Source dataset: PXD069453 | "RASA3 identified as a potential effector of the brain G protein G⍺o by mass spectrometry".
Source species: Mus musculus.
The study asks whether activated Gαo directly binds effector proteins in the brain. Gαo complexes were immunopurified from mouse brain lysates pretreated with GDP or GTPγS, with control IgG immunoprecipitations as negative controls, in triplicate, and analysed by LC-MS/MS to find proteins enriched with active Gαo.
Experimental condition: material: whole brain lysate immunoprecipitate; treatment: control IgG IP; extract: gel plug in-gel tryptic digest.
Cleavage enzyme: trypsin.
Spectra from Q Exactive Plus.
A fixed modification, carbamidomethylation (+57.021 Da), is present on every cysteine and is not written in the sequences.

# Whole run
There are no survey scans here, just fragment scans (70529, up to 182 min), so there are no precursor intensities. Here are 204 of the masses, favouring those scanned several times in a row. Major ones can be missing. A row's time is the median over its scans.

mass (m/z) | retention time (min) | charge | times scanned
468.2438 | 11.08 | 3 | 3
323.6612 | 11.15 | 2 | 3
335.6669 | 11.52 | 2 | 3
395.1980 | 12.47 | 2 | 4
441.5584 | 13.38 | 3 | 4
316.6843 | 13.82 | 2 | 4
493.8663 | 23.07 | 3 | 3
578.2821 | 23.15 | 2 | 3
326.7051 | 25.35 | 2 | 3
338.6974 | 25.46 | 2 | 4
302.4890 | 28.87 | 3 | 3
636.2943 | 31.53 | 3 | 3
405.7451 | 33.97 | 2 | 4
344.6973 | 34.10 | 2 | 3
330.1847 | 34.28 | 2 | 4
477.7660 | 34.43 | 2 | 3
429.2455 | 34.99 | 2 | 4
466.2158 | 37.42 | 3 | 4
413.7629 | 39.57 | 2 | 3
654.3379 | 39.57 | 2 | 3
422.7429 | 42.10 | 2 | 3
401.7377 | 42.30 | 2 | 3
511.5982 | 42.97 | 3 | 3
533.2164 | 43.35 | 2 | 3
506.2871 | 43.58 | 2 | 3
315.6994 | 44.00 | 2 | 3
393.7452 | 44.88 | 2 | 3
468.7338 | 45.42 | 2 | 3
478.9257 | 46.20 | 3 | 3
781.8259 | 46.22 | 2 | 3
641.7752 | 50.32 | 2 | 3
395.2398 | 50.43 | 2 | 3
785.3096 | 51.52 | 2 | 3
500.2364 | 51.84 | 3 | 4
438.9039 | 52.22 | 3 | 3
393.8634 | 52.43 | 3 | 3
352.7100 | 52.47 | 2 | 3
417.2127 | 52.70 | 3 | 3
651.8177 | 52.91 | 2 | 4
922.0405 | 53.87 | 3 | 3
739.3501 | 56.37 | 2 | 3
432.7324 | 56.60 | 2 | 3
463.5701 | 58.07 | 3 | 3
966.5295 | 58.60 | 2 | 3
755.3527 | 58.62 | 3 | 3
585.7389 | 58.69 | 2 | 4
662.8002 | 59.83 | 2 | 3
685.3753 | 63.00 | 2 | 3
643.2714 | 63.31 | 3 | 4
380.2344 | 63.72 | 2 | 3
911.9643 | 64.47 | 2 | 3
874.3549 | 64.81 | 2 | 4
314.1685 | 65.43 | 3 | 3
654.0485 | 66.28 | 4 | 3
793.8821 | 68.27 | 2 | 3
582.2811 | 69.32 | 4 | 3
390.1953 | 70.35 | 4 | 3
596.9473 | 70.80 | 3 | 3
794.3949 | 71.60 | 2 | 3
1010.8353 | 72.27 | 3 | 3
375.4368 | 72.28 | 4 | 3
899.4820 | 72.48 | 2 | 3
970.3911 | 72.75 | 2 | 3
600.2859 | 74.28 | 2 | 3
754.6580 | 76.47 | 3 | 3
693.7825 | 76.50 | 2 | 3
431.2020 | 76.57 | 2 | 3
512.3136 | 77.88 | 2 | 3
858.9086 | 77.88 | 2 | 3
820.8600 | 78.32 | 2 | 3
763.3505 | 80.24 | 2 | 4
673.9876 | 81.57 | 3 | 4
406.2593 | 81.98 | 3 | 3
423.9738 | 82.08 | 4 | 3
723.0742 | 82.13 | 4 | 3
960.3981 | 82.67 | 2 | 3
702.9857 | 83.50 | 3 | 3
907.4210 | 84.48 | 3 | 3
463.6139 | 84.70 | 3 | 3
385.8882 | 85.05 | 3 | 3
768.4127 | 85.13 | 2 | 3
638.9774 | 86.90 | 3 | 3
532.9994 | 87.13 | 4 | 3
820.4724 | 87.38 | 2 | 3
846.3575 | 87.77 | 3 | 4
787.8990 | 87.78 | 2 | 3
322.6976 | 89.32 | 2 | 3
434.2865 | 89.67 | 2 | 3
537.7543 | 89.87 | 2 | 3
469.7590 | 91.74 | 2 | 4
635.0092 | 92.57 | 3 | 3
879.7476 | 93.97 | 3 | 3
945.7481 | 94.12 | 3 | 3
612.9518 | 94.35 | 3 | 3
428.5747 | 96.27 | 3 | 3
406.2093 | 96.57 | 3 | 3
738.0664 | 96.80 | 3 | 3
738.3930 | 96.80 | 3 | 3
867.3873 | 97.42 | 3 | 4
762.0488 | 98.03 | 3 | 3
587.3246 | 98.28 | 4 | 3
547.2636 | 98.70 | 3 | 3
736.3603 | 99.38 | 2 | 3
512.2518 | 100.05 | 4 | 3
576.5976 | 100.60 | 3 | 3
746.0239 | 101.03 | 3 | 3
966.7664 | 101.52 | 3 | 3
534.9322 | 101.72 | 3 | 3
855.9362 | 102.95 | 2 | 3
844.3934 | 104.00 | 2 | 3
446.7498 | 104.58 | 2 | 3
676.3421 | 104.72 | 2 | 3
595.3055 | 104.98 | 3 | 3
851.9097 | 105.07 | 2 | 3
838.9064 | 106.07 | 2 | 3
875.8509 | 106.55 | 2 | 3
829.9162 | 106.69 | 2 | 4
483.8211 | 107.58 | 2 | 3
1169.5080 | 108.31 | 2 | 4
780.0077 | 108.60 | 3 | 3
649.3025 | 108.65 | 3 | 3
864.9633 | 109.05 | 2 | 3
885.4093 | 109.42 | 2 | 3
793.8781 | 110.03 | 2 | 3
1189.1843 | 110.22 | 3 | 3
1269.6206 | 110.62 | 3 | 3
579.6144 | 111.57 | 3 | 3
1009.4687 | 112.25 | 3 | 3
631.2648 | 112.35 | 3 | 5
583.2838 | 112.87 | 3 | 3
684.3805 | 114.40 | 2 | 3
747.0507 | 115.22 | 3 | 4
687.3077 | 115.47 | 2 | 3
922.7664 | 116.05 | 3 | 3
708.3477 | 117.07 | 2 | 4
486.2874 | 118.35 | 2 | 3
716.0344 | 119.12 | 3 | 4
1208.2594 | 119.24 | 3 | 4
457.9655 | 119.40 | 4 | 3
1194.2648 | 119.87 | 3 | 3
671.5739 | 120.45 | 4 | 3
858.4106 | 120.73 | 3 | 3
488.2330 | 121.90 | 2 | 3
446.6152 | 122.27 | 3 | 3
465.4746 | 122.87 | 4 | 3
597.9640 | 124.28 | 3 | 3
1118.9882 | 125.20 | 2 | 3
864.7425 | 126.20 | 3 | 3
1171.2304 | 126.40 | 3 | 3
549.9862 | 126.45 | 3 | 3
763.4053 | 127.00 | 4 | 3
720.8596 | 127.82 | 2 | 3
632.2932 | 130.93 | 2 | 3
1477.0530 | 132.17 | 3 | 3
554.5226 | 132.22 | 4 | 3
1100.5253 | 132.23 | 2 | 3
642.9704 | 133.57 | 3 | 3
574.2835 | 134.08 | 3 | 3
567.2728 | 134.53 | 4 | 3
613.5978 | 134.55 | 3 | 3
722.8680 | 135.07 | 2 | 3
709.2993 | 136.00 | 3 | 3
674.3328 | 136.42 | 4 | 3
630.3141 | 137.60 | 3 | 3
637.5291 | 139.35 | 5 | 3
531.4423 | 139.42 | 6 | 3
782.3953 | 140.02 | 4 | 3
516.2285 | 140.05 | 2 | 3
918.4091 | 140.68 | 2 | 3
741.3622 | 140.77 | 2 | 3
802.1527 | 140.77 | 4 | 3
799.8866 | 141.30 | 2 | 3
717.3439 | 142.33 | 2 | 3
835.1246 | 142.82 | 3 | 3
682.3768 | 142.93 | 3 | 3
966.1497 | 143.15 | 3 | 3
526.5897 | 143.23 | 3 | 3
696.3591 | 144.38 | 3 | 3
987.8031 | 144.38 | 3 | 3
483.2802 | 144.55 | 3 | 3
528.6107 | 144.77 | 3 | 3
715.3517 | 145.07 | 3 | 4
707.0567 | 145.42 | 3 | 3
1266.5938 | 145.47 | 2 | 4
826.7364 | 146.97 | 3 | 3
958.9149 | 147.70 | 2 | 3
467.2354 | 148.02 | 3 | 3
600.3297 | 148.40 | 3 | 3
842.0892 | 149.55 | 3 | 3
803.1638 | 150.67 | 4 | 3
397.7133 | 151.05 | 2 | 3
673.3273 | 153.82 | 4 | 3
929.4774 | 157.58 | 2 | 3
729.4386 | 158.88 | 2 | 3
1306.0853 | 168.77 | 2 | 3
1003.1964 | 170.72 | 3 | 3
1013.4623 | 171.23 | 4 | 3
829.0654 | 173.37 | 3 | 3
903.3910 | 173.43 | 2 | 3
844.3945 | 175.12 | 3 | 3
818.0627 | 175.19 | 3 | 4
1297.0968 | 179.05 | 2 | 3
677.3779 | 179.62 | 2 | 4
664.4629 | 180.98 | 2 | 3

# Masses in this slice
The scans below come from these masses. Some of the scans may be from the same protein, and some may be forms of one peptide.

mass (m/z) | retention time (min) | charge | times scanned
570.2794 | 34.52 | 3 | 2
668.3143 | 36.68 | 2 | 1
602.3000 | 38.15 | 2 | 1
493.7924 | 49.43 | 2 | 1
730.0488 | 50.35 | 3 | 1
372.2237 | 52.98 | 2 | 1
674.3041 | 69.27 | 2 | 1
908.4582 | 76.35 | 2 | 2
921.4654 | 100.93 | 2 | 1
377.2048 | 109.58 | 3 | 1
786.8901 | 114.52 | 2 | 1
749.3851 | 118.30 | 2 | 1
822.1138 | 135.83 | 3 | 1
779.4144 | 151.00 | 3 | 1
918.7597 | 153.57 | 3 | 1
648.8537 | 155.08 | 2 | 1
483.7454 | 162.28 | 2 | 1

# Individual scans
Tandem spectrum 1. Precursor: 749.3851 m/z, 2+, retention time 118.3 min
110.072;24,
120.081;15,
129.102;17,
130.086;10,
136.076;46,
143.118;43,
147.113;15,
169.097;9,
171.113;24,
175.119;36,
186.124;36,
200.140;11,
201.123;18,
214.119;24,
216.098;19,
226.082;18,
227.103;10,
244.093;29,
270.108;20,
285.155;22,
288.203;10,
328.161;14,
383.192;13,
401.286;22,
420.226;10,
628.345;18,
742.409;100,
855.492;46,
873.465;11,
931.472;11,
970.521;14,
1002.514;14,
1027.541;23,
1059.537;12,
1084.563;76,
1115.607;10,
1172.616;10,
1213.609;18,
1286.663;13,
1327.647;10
Shortlist:
1. GINEGGDLPEDLLR - good, 90%
Peak annotations: 143.12 a2+; 171.11 b2+; 175.12 y1+; 216.10 internal NE-CO; 226.08 internal NE-H2O; 227.10 internal PE; 244.09 internal NE; 285.16 b3+; 288.20 y2+; 383.19 internal GDLP; 401.29 y3+; 742.41 y6+; 855.49 y7+; 970.52 y8+; 1027.54 y9+; 1084.56 y10+; 1213.61 y11+; 1327.65 y12+

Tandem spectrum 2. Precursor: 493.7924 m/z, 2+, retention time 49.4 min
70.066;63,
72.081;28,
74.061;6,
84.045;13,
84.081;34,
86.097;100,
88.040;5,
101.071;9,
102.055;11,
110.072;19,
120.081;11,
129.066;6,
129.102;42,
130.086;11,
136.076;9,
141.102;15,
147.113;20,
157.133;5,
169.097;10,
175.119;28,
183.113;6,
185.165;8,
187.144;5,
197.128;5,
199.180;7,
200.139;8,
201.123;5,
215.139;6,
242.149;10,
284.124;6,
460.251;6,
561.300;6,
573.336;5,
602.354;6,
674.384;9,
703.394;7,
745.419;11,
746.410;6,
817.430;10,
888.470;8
Shortlist:
1. QLAKENRK - tentative, 50%
2. another sequence or form - tentative, 50%
Peak annotations: 84.05 immonium E-H2O; 84.08 immonium K-NH3; 86.10 immonium L/I; 101.07 a1+; 102.06 immonium E; 129.10 y1-H2O+; 130.09 y1-NH3+; 147.11 y1+; 242.15 b2+; 674.38 y5+; 745.42 y6+

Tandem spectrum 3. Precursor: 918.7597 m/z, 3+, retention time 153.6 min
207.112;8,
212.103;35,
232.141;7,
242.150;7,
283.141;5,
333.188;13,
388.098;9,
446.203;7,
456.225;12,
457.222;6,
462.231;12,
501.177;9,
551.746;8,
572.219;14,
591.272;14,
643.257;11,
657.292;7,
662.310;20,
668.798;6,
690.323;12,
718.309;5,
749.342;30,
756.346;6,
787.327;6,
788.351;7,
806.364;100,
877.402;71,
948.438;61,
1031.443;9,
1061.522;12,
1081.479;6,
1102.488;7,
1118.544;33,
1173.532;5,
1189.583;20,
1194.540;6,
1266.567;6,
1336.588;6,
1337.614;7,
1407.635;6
Shortlist:
1. SFPNPFPDYEAAASAAGLAAGSAEETGR - firm, 99%
Peak annotations: 207.11 a2+; 212.10 internal PN; 232.14 y2+; 242.15 internal AGL; 333.19 y3+; 446.20 b4+; 456.23 internal FPNP; 462.23 y4+; 591.27 y5+; 662.31 y6+; 690.32 b6+; 749.34 y7+; 788.35 y8-H2O+; 806.36 y8+; 877.40 y9+; 948.44 y10+; 1061.52 y11+; 1118.54 y12+; 1189.58 y13+; 1336.59 b12+

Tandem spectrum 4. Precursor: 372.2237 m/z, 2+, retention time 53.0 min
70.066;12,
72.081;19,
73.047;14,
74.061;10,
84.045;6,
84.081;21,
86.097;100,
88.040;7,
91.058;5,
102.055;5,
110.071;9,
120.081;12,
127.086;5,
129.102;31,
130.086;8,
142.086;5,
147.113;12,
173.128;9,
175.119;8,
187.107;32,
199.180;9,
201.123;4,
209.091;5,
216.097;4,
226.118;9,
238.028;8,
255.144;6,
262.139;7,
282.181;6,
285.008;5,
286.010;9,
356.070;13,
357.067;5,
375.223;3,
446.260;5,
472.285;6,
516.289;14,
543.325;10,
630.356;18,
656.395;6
Shortlist:
1. ISASLPR - firm, 98%
Peak annotations: 70.07 immonium P; 86.10 immonium L/I; 173.13 a2+; 175.12 y1+; 201.12 b2+; 255.14 y2-NH3+; 543.33 y5+; 630.36 y6+

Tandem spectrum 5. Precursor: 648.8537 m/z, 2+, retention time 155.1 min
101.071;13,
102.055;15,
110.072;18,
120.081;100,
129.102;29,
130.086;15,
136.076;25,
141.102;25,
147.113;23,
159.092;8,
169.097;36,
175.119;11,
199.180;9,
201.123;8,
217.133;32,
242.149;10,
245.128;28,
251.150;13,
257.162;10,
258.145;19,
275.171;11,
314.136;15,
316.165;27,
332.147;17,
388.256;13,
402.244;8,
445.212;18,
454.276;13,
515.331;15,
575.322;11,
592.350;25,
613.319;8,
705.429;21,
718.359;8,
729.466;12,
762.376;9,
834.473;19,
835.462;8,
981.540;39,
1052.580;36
Shortlist:
1. FPAFELGFLQK - firm, 99%
Peak annotations: 101.07 immonium Q; 102.06 immonium E; 120.08 immonium F; 129.10 y1-H2O+; 130.09 y1-NH3+; 141.10 internal PA-CO; 147.11 y1+; 169.10 internal PA; 217.13 a2+; 242.15 internal LQ; 245.13 b2+; 257.16 y2-H2O+; 258.15 y2-NH3+; 275.17 y2+; 316.17 b3+; 388.26 y3+; 445.21 internal PAFE; 575.32 y10++; 592.35 y5+; 705.43 y6+; 762.38 b7+; 834.47 y7+; 981.54 y8+; 1052.58 y9+

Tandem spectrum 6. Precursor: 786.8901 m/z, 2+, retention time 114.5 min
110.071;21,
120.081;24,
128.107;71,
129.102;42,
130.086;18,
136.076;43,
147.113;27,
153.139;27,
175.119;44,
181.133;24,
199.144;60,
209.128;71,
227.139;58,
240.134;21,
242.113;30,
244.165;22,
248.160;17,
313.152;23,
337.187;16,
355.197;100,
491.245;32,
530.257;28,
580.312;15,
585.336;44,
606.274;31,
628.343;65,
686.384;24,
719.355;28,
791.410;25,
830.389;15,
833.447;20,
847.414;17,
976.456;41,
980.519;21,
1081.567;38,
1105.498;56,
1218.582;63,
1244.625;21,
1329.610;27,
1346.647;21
Shortlist:
1. (+42.01)-IAQLEEQLDNETK - fair, 70%
2. another sequence or form - speculative, 30%
Peak annotations: 128.11 a1+; 129.10 y1-H2O+; 130.09 y1-NH3+; 147.11 y1+; 199.14 a2+; 209.13 b2-H2O+; 227.14 b2+; 248.16 y2+; 337.19 b3-H2O+; 355.20 b3+; 491.25 y4+; 606.27 y5+; 719.36 y6+; 830.39 y7-NH3+; 847.41 y7+; 976.46 y8+; 1105.50 y9+; 1218.58 y10+; 1329.61 y11-NH3+; 1346.65 y11+

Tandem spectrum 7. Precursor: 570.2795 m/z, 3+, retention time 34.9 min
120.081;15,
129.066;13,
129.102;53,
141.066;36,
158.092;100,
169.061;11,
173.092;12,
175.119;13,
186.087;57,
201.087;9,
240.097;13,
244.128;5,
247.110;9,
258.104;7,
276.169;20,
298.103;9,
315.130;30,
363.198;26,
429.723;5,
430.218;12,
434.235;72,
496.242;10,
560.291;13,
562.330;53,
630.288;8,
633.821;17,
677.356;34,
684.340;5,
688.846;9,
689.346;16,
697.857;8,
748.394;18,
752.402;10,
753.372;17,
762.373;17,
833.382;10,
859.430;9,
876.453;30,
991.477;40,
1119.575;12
Shortlist:
1. NAEQFKDQADKASTR - firm, 99%
Peak annotations: 120.08 immonium F; 158.09 a2+; 169.06 b2-NH3+; 173.09 internal AE-CO; 175.12 y1+; 186.09 b2+; 201.09 internal AE; 244.13 internal KD; 276.17 y2+; 298.10 b3-NH3+; 315.13 b3+; 363.20 y3+; 429.72 y8-H2O++; 430.22 y8-NH3++; 434.24 y4+; 496.24 y9++; 560.29 y10++; 562.33 y5+; 633.82 y11++; 677.36 y6+; 688.85 y12-H2O++; 689.35 y12-NH3++; 697.86 y12++; 748.39 y7+; 753.37 y13-H2O++; 762.37 y13++; 833.38 b7+; 859.43 y8-NH3+; 876.45 y8+; 991.48 y9+; 1119.58 y10+

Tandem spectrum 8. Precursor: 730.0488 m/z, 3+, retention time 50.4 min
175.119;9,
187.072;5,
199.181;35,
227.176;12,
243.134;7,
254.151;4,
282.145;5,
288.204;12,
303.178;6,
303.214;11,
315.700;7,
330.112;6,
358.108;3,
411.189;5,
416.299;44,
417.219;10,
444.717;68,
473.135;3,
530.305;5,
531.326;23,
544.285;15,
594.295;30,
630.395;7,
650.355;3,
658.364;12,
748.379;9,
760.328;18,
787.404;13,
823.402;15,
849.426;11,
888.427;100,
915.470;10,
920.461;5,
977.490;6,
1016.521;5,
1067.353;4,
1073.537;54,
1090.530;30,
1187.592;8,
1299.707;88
Shortlist:
1. LLTSQDLVNTGQLCRQEGR - speculative, 25%
2. another sequence or form - fair, 75%
Peak annotations: 175.12 y1+; 199.18 a2+; 227.18 b2+; 823.40 y14++

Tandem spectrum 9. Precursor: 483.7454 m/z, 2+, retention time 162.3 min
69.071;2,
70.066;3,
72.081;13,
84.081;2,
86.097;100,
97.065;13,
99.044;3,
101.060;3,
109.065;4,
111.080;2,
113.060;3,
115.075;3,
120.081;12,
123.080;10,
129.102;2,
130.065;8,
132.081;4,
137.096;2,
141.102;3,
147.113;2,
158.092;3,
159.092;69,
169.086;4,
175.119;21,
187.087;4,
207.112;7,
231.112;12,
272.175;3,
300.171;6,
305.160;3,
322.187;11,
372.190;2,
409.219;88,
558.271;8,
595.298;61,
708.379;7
Shortlist:
1. (-17.03)-QFLWSFR - firm, 99%
Peak annotations: 86.10 immonium L/I; 120.08 immonium F; 158.09 y1-NH3+; 159.09 immonium W; 175.12 y1+; 231.11 a2+; 272.18 internal LW-CO; 300.17 internal LW; 305.16 y2-NH3+; 322.19 y2+; 372.19 b3+; 409.22 y3+; 558.27 b4+; 595.30 y4+; 708.38 y5+

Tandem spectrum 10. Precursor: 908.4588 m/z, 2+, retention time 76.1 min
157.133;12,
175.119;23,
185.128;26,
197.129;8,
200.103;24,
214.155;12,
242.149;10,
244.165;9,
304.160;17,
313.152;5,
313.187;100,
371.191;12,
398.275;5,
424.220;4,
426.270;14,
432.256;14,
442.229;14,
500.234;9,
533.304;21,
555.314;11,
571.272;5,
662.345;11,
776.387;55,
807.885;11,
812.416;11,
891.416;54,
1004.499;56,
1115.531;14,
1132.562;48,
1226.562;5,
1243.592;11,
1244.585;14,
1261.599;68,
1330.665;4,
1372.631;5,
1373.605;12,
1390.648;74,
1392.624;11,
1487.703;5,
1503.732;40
Shortlist:
1. IAQLEEQLDNETKER - firm, 99%
Peak annotations: 157.13 a2+; 175.12 y1+; 185.13 b2+; 200.10 internal AQ; 214.16 internal QL-CO; 242.15 internal QL; 304.16 y2+; 313.19 b3+; 371.19 internal QLE; 398.28 a4+; 426.27 b4+; 432.26 y3+; 442.23 internal AQLE; 500.23 internal QLEE; 533.30 y4+; 555.31 b5+; 662.35 y5+; 776.39 y6+; 807.89 y13-NH3++; 812.42 b7+; 891.42 y7+; 1004.50 y8+; 1115.53 y9-NH3+; 1132.56 y9+; 1243.59 y10-H2O+; 1244.59 y10-NH3+; 1261.60 y10+; 1372.63 y11-H2O+; 1373.61 y11-NH3+; 1390.65 y11+; 1503.73 y12+

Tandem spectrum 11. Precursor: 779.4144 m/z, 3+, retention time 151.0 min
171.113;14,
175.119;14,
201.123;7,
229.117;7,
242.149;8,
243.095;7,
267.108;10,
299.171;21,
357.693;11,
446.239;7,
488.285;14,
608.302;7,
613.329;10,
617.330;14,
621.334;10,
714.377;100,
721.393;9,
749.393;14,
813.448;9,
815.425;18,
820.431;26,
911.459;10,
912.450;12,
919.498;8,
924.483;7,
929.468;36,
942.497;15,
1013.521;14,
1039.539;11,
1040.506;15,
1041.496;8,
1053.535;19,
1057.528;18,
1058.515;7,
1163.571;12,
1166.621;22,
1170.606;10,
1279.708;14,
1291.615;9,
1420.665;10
Shortlist:
1. GIQFLVEHELLQNTPEEIAR - firm, 99%
Peak annotations: 171.11 b2+; 175.12 y1+; 201.12 internal VE-CO; 229.12 internal VE; 242.15 internal IQ; 267.11 internal EH; 299.17 b3+; 357.69 y6++; 446.24 b4+; 488.29 y4+; 617.33 y5+; 714.38 y6+; 815.43 y7+; 911.46 y8-H2O+; 912.45 y8-NH3+; 929.47 y8+; 1040.51 y9-NH3+; 1053.54 b9+; 1057.53 y9+; 1166.62 b10+; 1170.61 y10+; 1279.71 b11+

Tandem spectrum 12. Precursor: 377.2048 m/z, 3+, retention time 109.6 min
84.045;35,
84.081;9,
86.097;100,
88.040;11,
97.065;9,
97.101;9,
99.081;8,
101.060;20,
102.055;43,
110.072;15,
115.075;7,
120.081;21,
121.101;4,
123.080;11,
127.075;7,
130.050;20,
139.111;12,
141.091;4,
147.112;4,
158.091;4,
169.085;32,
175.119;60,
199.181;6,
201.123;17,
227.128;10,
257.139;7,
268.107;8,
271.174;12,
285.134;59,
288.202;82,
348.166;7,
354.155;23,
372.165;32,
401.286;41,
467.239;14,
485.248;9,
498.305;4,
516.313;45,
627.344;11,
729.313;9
Shortlist:
1. FHSLEDLIR - firm, 99%
Peak annotations: 84.05 immonium E-H2O; 86.10 immonium L/I; 88.04 immonium D; 102.06 immonium E; 110.07 immonium H; 120.08 immonium F; 158.09 y1-NH3+; 175.12 y1+; 201.12 internal SL; 257.14 a2+; 271.17 y2-NH3+; 285.13 b2+; 288.20 y2+; 354.16 b3-H2O+; 372.17 b3+; 401.29 y3+; 467.24 b4-H2O+; 485.25 b4+; 498.31 y4-H2O+; 516.31 y4+; 627.34 y5-H2O+; 729.31 b6+

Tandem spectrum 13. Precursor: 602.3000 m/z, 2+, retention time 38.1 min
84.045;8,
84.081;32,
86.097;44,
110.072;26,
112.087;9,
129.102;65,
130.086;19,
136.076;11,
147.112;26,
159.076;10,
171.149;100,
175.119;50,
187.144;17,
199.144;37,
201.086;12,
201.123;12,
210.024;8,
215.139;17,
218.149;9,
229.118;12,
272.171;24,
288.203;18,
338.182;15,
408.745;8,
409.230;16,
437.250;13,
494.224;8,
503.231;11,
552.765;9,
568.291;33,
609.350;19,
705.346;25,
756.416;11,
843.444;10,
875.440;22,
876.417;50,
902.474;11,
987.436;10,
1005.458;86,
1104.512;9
Shortlist:
1. VVEGNHMVYR - firm, 99%
Peak annotations: 84.05 immonium E-H2O; 110.07 immonium H; 112.09 immonium R-NH3; 136.08 immonium Y; 171.15 a2+; 175.12 y1+; 199.14 b2+; 201.12 internal VE-CO; 229.12 internal VE; 338.18 y2+; 437.25 y3+; 494.22 y8-H2O++; 503.23 y8++; 552.77 y9++; 568.29 y4+; 705.35 y5+; 876.42 y7+; 987.44 y8-H2O+; 1005.46 y8+

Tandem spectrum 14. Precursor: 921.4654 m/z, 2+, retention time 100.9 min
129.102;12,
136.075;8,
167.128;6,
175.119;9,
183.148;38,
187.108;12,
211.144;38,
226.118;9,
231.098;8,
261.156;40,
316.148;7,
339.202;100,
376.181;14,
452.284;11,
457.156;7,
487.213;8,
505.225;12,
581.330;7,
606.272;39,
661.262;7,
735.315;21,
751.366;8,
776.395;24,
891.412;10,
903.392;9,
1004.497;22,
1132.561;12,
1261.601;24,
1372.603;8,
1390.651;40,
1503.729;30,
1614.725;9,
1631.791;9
Relative to scan 10, the neutral mass is about 26.01 Da heavier. The peaks in common include that scan's y1+, y6+, y7+, y8+, y9+, y10+, y11+ and y12+. Shifted by that mass: that scan's b2+ to 211.14, b3+ to 339.20, b4+ to 452.28, b5+ to 581.33.
Shortlist:
1. (+26.02)-IAQLEEQLDNETKER - good, 85%
2. another sequence or form - speculative, 15%
Peak annotations: 175.12 y1+; 183.15 a2+; 211.14 b2+; 231.10 internal ET; 339.20 b3+; 452.28 b4+; 581.33 b5+; 776.40 y6+; 891.41 y7+; 1004.50 y8+; 1132.56 y9+; 1261.60 y10+; 1390.65 y11+; 1503.73 y12+; 1631.79 y13+

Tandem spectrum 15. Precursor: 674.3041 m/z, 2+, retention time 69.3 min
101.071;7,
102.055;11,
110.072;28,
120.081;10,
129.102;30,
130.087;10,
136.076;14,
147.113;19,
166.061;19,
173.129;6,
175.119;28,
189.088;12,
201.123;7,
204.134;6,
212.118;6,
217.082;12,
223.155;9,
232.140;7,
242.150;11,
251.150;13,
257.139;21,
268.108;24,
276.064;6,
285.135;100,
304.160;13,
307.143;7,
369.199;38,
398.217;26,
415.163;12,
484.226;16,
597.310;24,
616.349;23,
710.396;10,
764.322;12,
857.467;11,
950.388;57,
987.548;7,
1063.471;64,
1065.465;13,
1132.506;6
Shortlist:
1. FHLGEAEMEER - firm, 99%
Peak annotations: 102.06 immonium E; 110.07 immonium H; 120.08 immonium F; 175.12 y1+; 223.16 internal HL-CO; 251.15 internal HL; 257.14 a2+; 285.14 b2+; 304.16 y2+; 398.22 b3+; 764.32 y6+; 950.39 y8+; 1063.47 y9+

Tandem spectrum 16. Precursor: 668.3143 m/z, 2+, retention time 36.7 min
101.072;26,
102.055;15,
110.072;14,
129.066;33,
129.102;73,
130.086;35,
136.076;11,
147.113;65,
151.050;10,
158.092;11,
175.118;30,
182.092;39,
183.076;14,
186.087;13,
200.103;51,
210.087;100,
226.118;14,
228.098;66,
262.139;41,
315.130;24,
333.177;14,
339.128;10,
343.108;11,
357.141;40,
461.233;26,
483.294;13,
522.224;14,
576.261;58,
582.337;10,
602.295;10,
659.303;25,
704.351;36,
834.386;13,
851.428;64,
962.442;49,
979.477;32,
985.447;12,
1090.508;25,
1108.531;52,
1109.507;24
Shortlist:
1. (+42.01)-NAEQFKDQADK - good, 85%
2. another sequence or form - speculative, 15%
Peak annotations: 101.07 immonium Q; 102.06 immonium E; 129.07 a1+; 129.10 y1-H2O+; 130.09 y1-NH3+; 147.11 y1+; 200.10 a2+; 210.09 b2-H2O+; 228.10 b2+; 262.14 y2+; 315.13 internal DQA; 333.18 y3+; 339.13 b3-H2O+; 357.14 b3+; 461.23 y4+; 576.26 y5+; 659.30 precursor-H2O++; 704.35 y6+; 851.43 y7+; 979.48 y8+; 1090.51 y9-H2O+; 1108.53 y9+

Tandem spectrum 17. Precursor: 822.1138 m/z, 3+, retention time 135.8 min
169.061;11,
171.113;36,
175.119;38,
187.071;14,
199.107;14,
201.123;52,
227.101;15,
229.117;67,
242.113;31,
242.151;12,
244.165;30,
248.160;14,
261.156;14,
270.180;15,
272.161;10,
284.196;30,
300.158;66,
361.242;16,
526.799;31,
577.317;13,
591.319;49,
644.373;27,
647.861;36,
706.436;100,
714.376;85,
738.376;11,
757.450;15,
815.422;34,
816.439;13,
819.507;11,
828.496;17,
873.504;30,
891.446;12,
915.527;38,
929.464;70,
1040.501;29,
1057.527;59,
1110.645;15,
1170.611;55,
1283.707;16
Compared with scan 11, this peptide measures about 128.10 Da heavier. The peaks in common include that scan's y1+, y6+, y7+, y8+, y9+ and y10+.
Shortlist:
1. KGIQFLVEHELLQNTPEEIAR - good, 90%
Peak annotations: 171.11 internal GI; 175.12 y1+; 199.11 internal TP; 201.12 internal VE-CO; 227.10 internal PE; 229.12 internal VE; 242.15 internal IQ; 300.16 y5-H2O++; 526.80 b9++; 591.32 b10++; 647.86 b11++; 714.38 y6+; 815.42 y7+; 816.44 precursor-NH3+++; 915.53 b8+; 929.46 y8+; 1040.50 y9-NH3+; 1057.53 y9+; 1170.61 y10+; 1283.71 y11+

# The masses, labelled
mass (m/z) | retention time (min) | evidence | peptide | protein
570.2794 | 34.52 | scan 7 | NAEQFKDQADKASTR | Myh9
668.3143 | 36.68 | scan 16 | (+42.01)-NAEQFKDQADK | Myh9
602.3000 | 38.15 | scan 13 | VVEGNHMVYR | Cyth2
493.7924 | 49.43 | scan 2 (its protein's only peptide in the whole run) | QLAKENRK (uncertain) | Lca5l, if the peptide is right (rests on one peptide)
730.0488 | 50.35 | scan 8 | LLTSQDLVNTGQLCRQEGR (only a guess) | -
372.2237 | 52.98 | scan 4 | ISASLPR | Lmo7
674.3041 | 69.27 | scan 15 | FHLGEAEMEER | Lancl2
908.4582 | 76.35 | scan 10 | IAQLEEQLDNETKER | Myh9
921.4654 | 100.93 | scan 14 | (+26.02)-IAQLEEQLDNETKER | Myh9
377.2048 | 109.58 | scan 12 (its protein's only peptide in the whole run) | FHSLEDLIR | Lratd1 (rests on one peptide)
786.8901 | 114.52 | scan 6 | (+42.01)-IAQLEEQLDNETK (uncertain) | Myh9, if the peptide is right
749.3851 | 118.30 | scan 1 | GINEGGDLPEDLLR | Cyth2
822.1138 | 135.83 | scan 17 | KGIQFLVEHELLQNTPEEIAR | Cyth2
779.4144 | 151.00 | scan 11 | GIQFLVEHELLQNTPEEIAR | Cyth2
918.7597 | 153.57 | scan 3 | SFPNPFPDYEAAASAAGLAAGSAEETGR | Lancl2
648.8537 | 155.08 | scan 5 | FPAFELGFLQK | Lancl2
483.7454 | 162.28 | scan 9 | (-17.03)-QFLWSFR | Cyth2 (or a close relative)

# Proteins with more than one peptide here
- Scans 1, 9, 11, 13 and 17: 5 peptides of Cytohesin-2 (Cyth2, P63034). These scans cover residues 78-98, 146-152, 219-232 and 346-355 of its 400 residues. 1 of the peptides could also come from a close relative.
- Scans 3, 5 and 15: 3 peptides of LanC-like protein 2 (Lancl2, Q9JJK2). These scans cover residues 11-49 and 439-449 of its 450 residues.
- Scans 7, 10, 14 and 16: 3 peptides of Myosin-9 (Myh9, Q8VDD5). These scans cover residues 1816-1830 and 1857-1871 of its 1960 residues. Scan 6 may belong here too.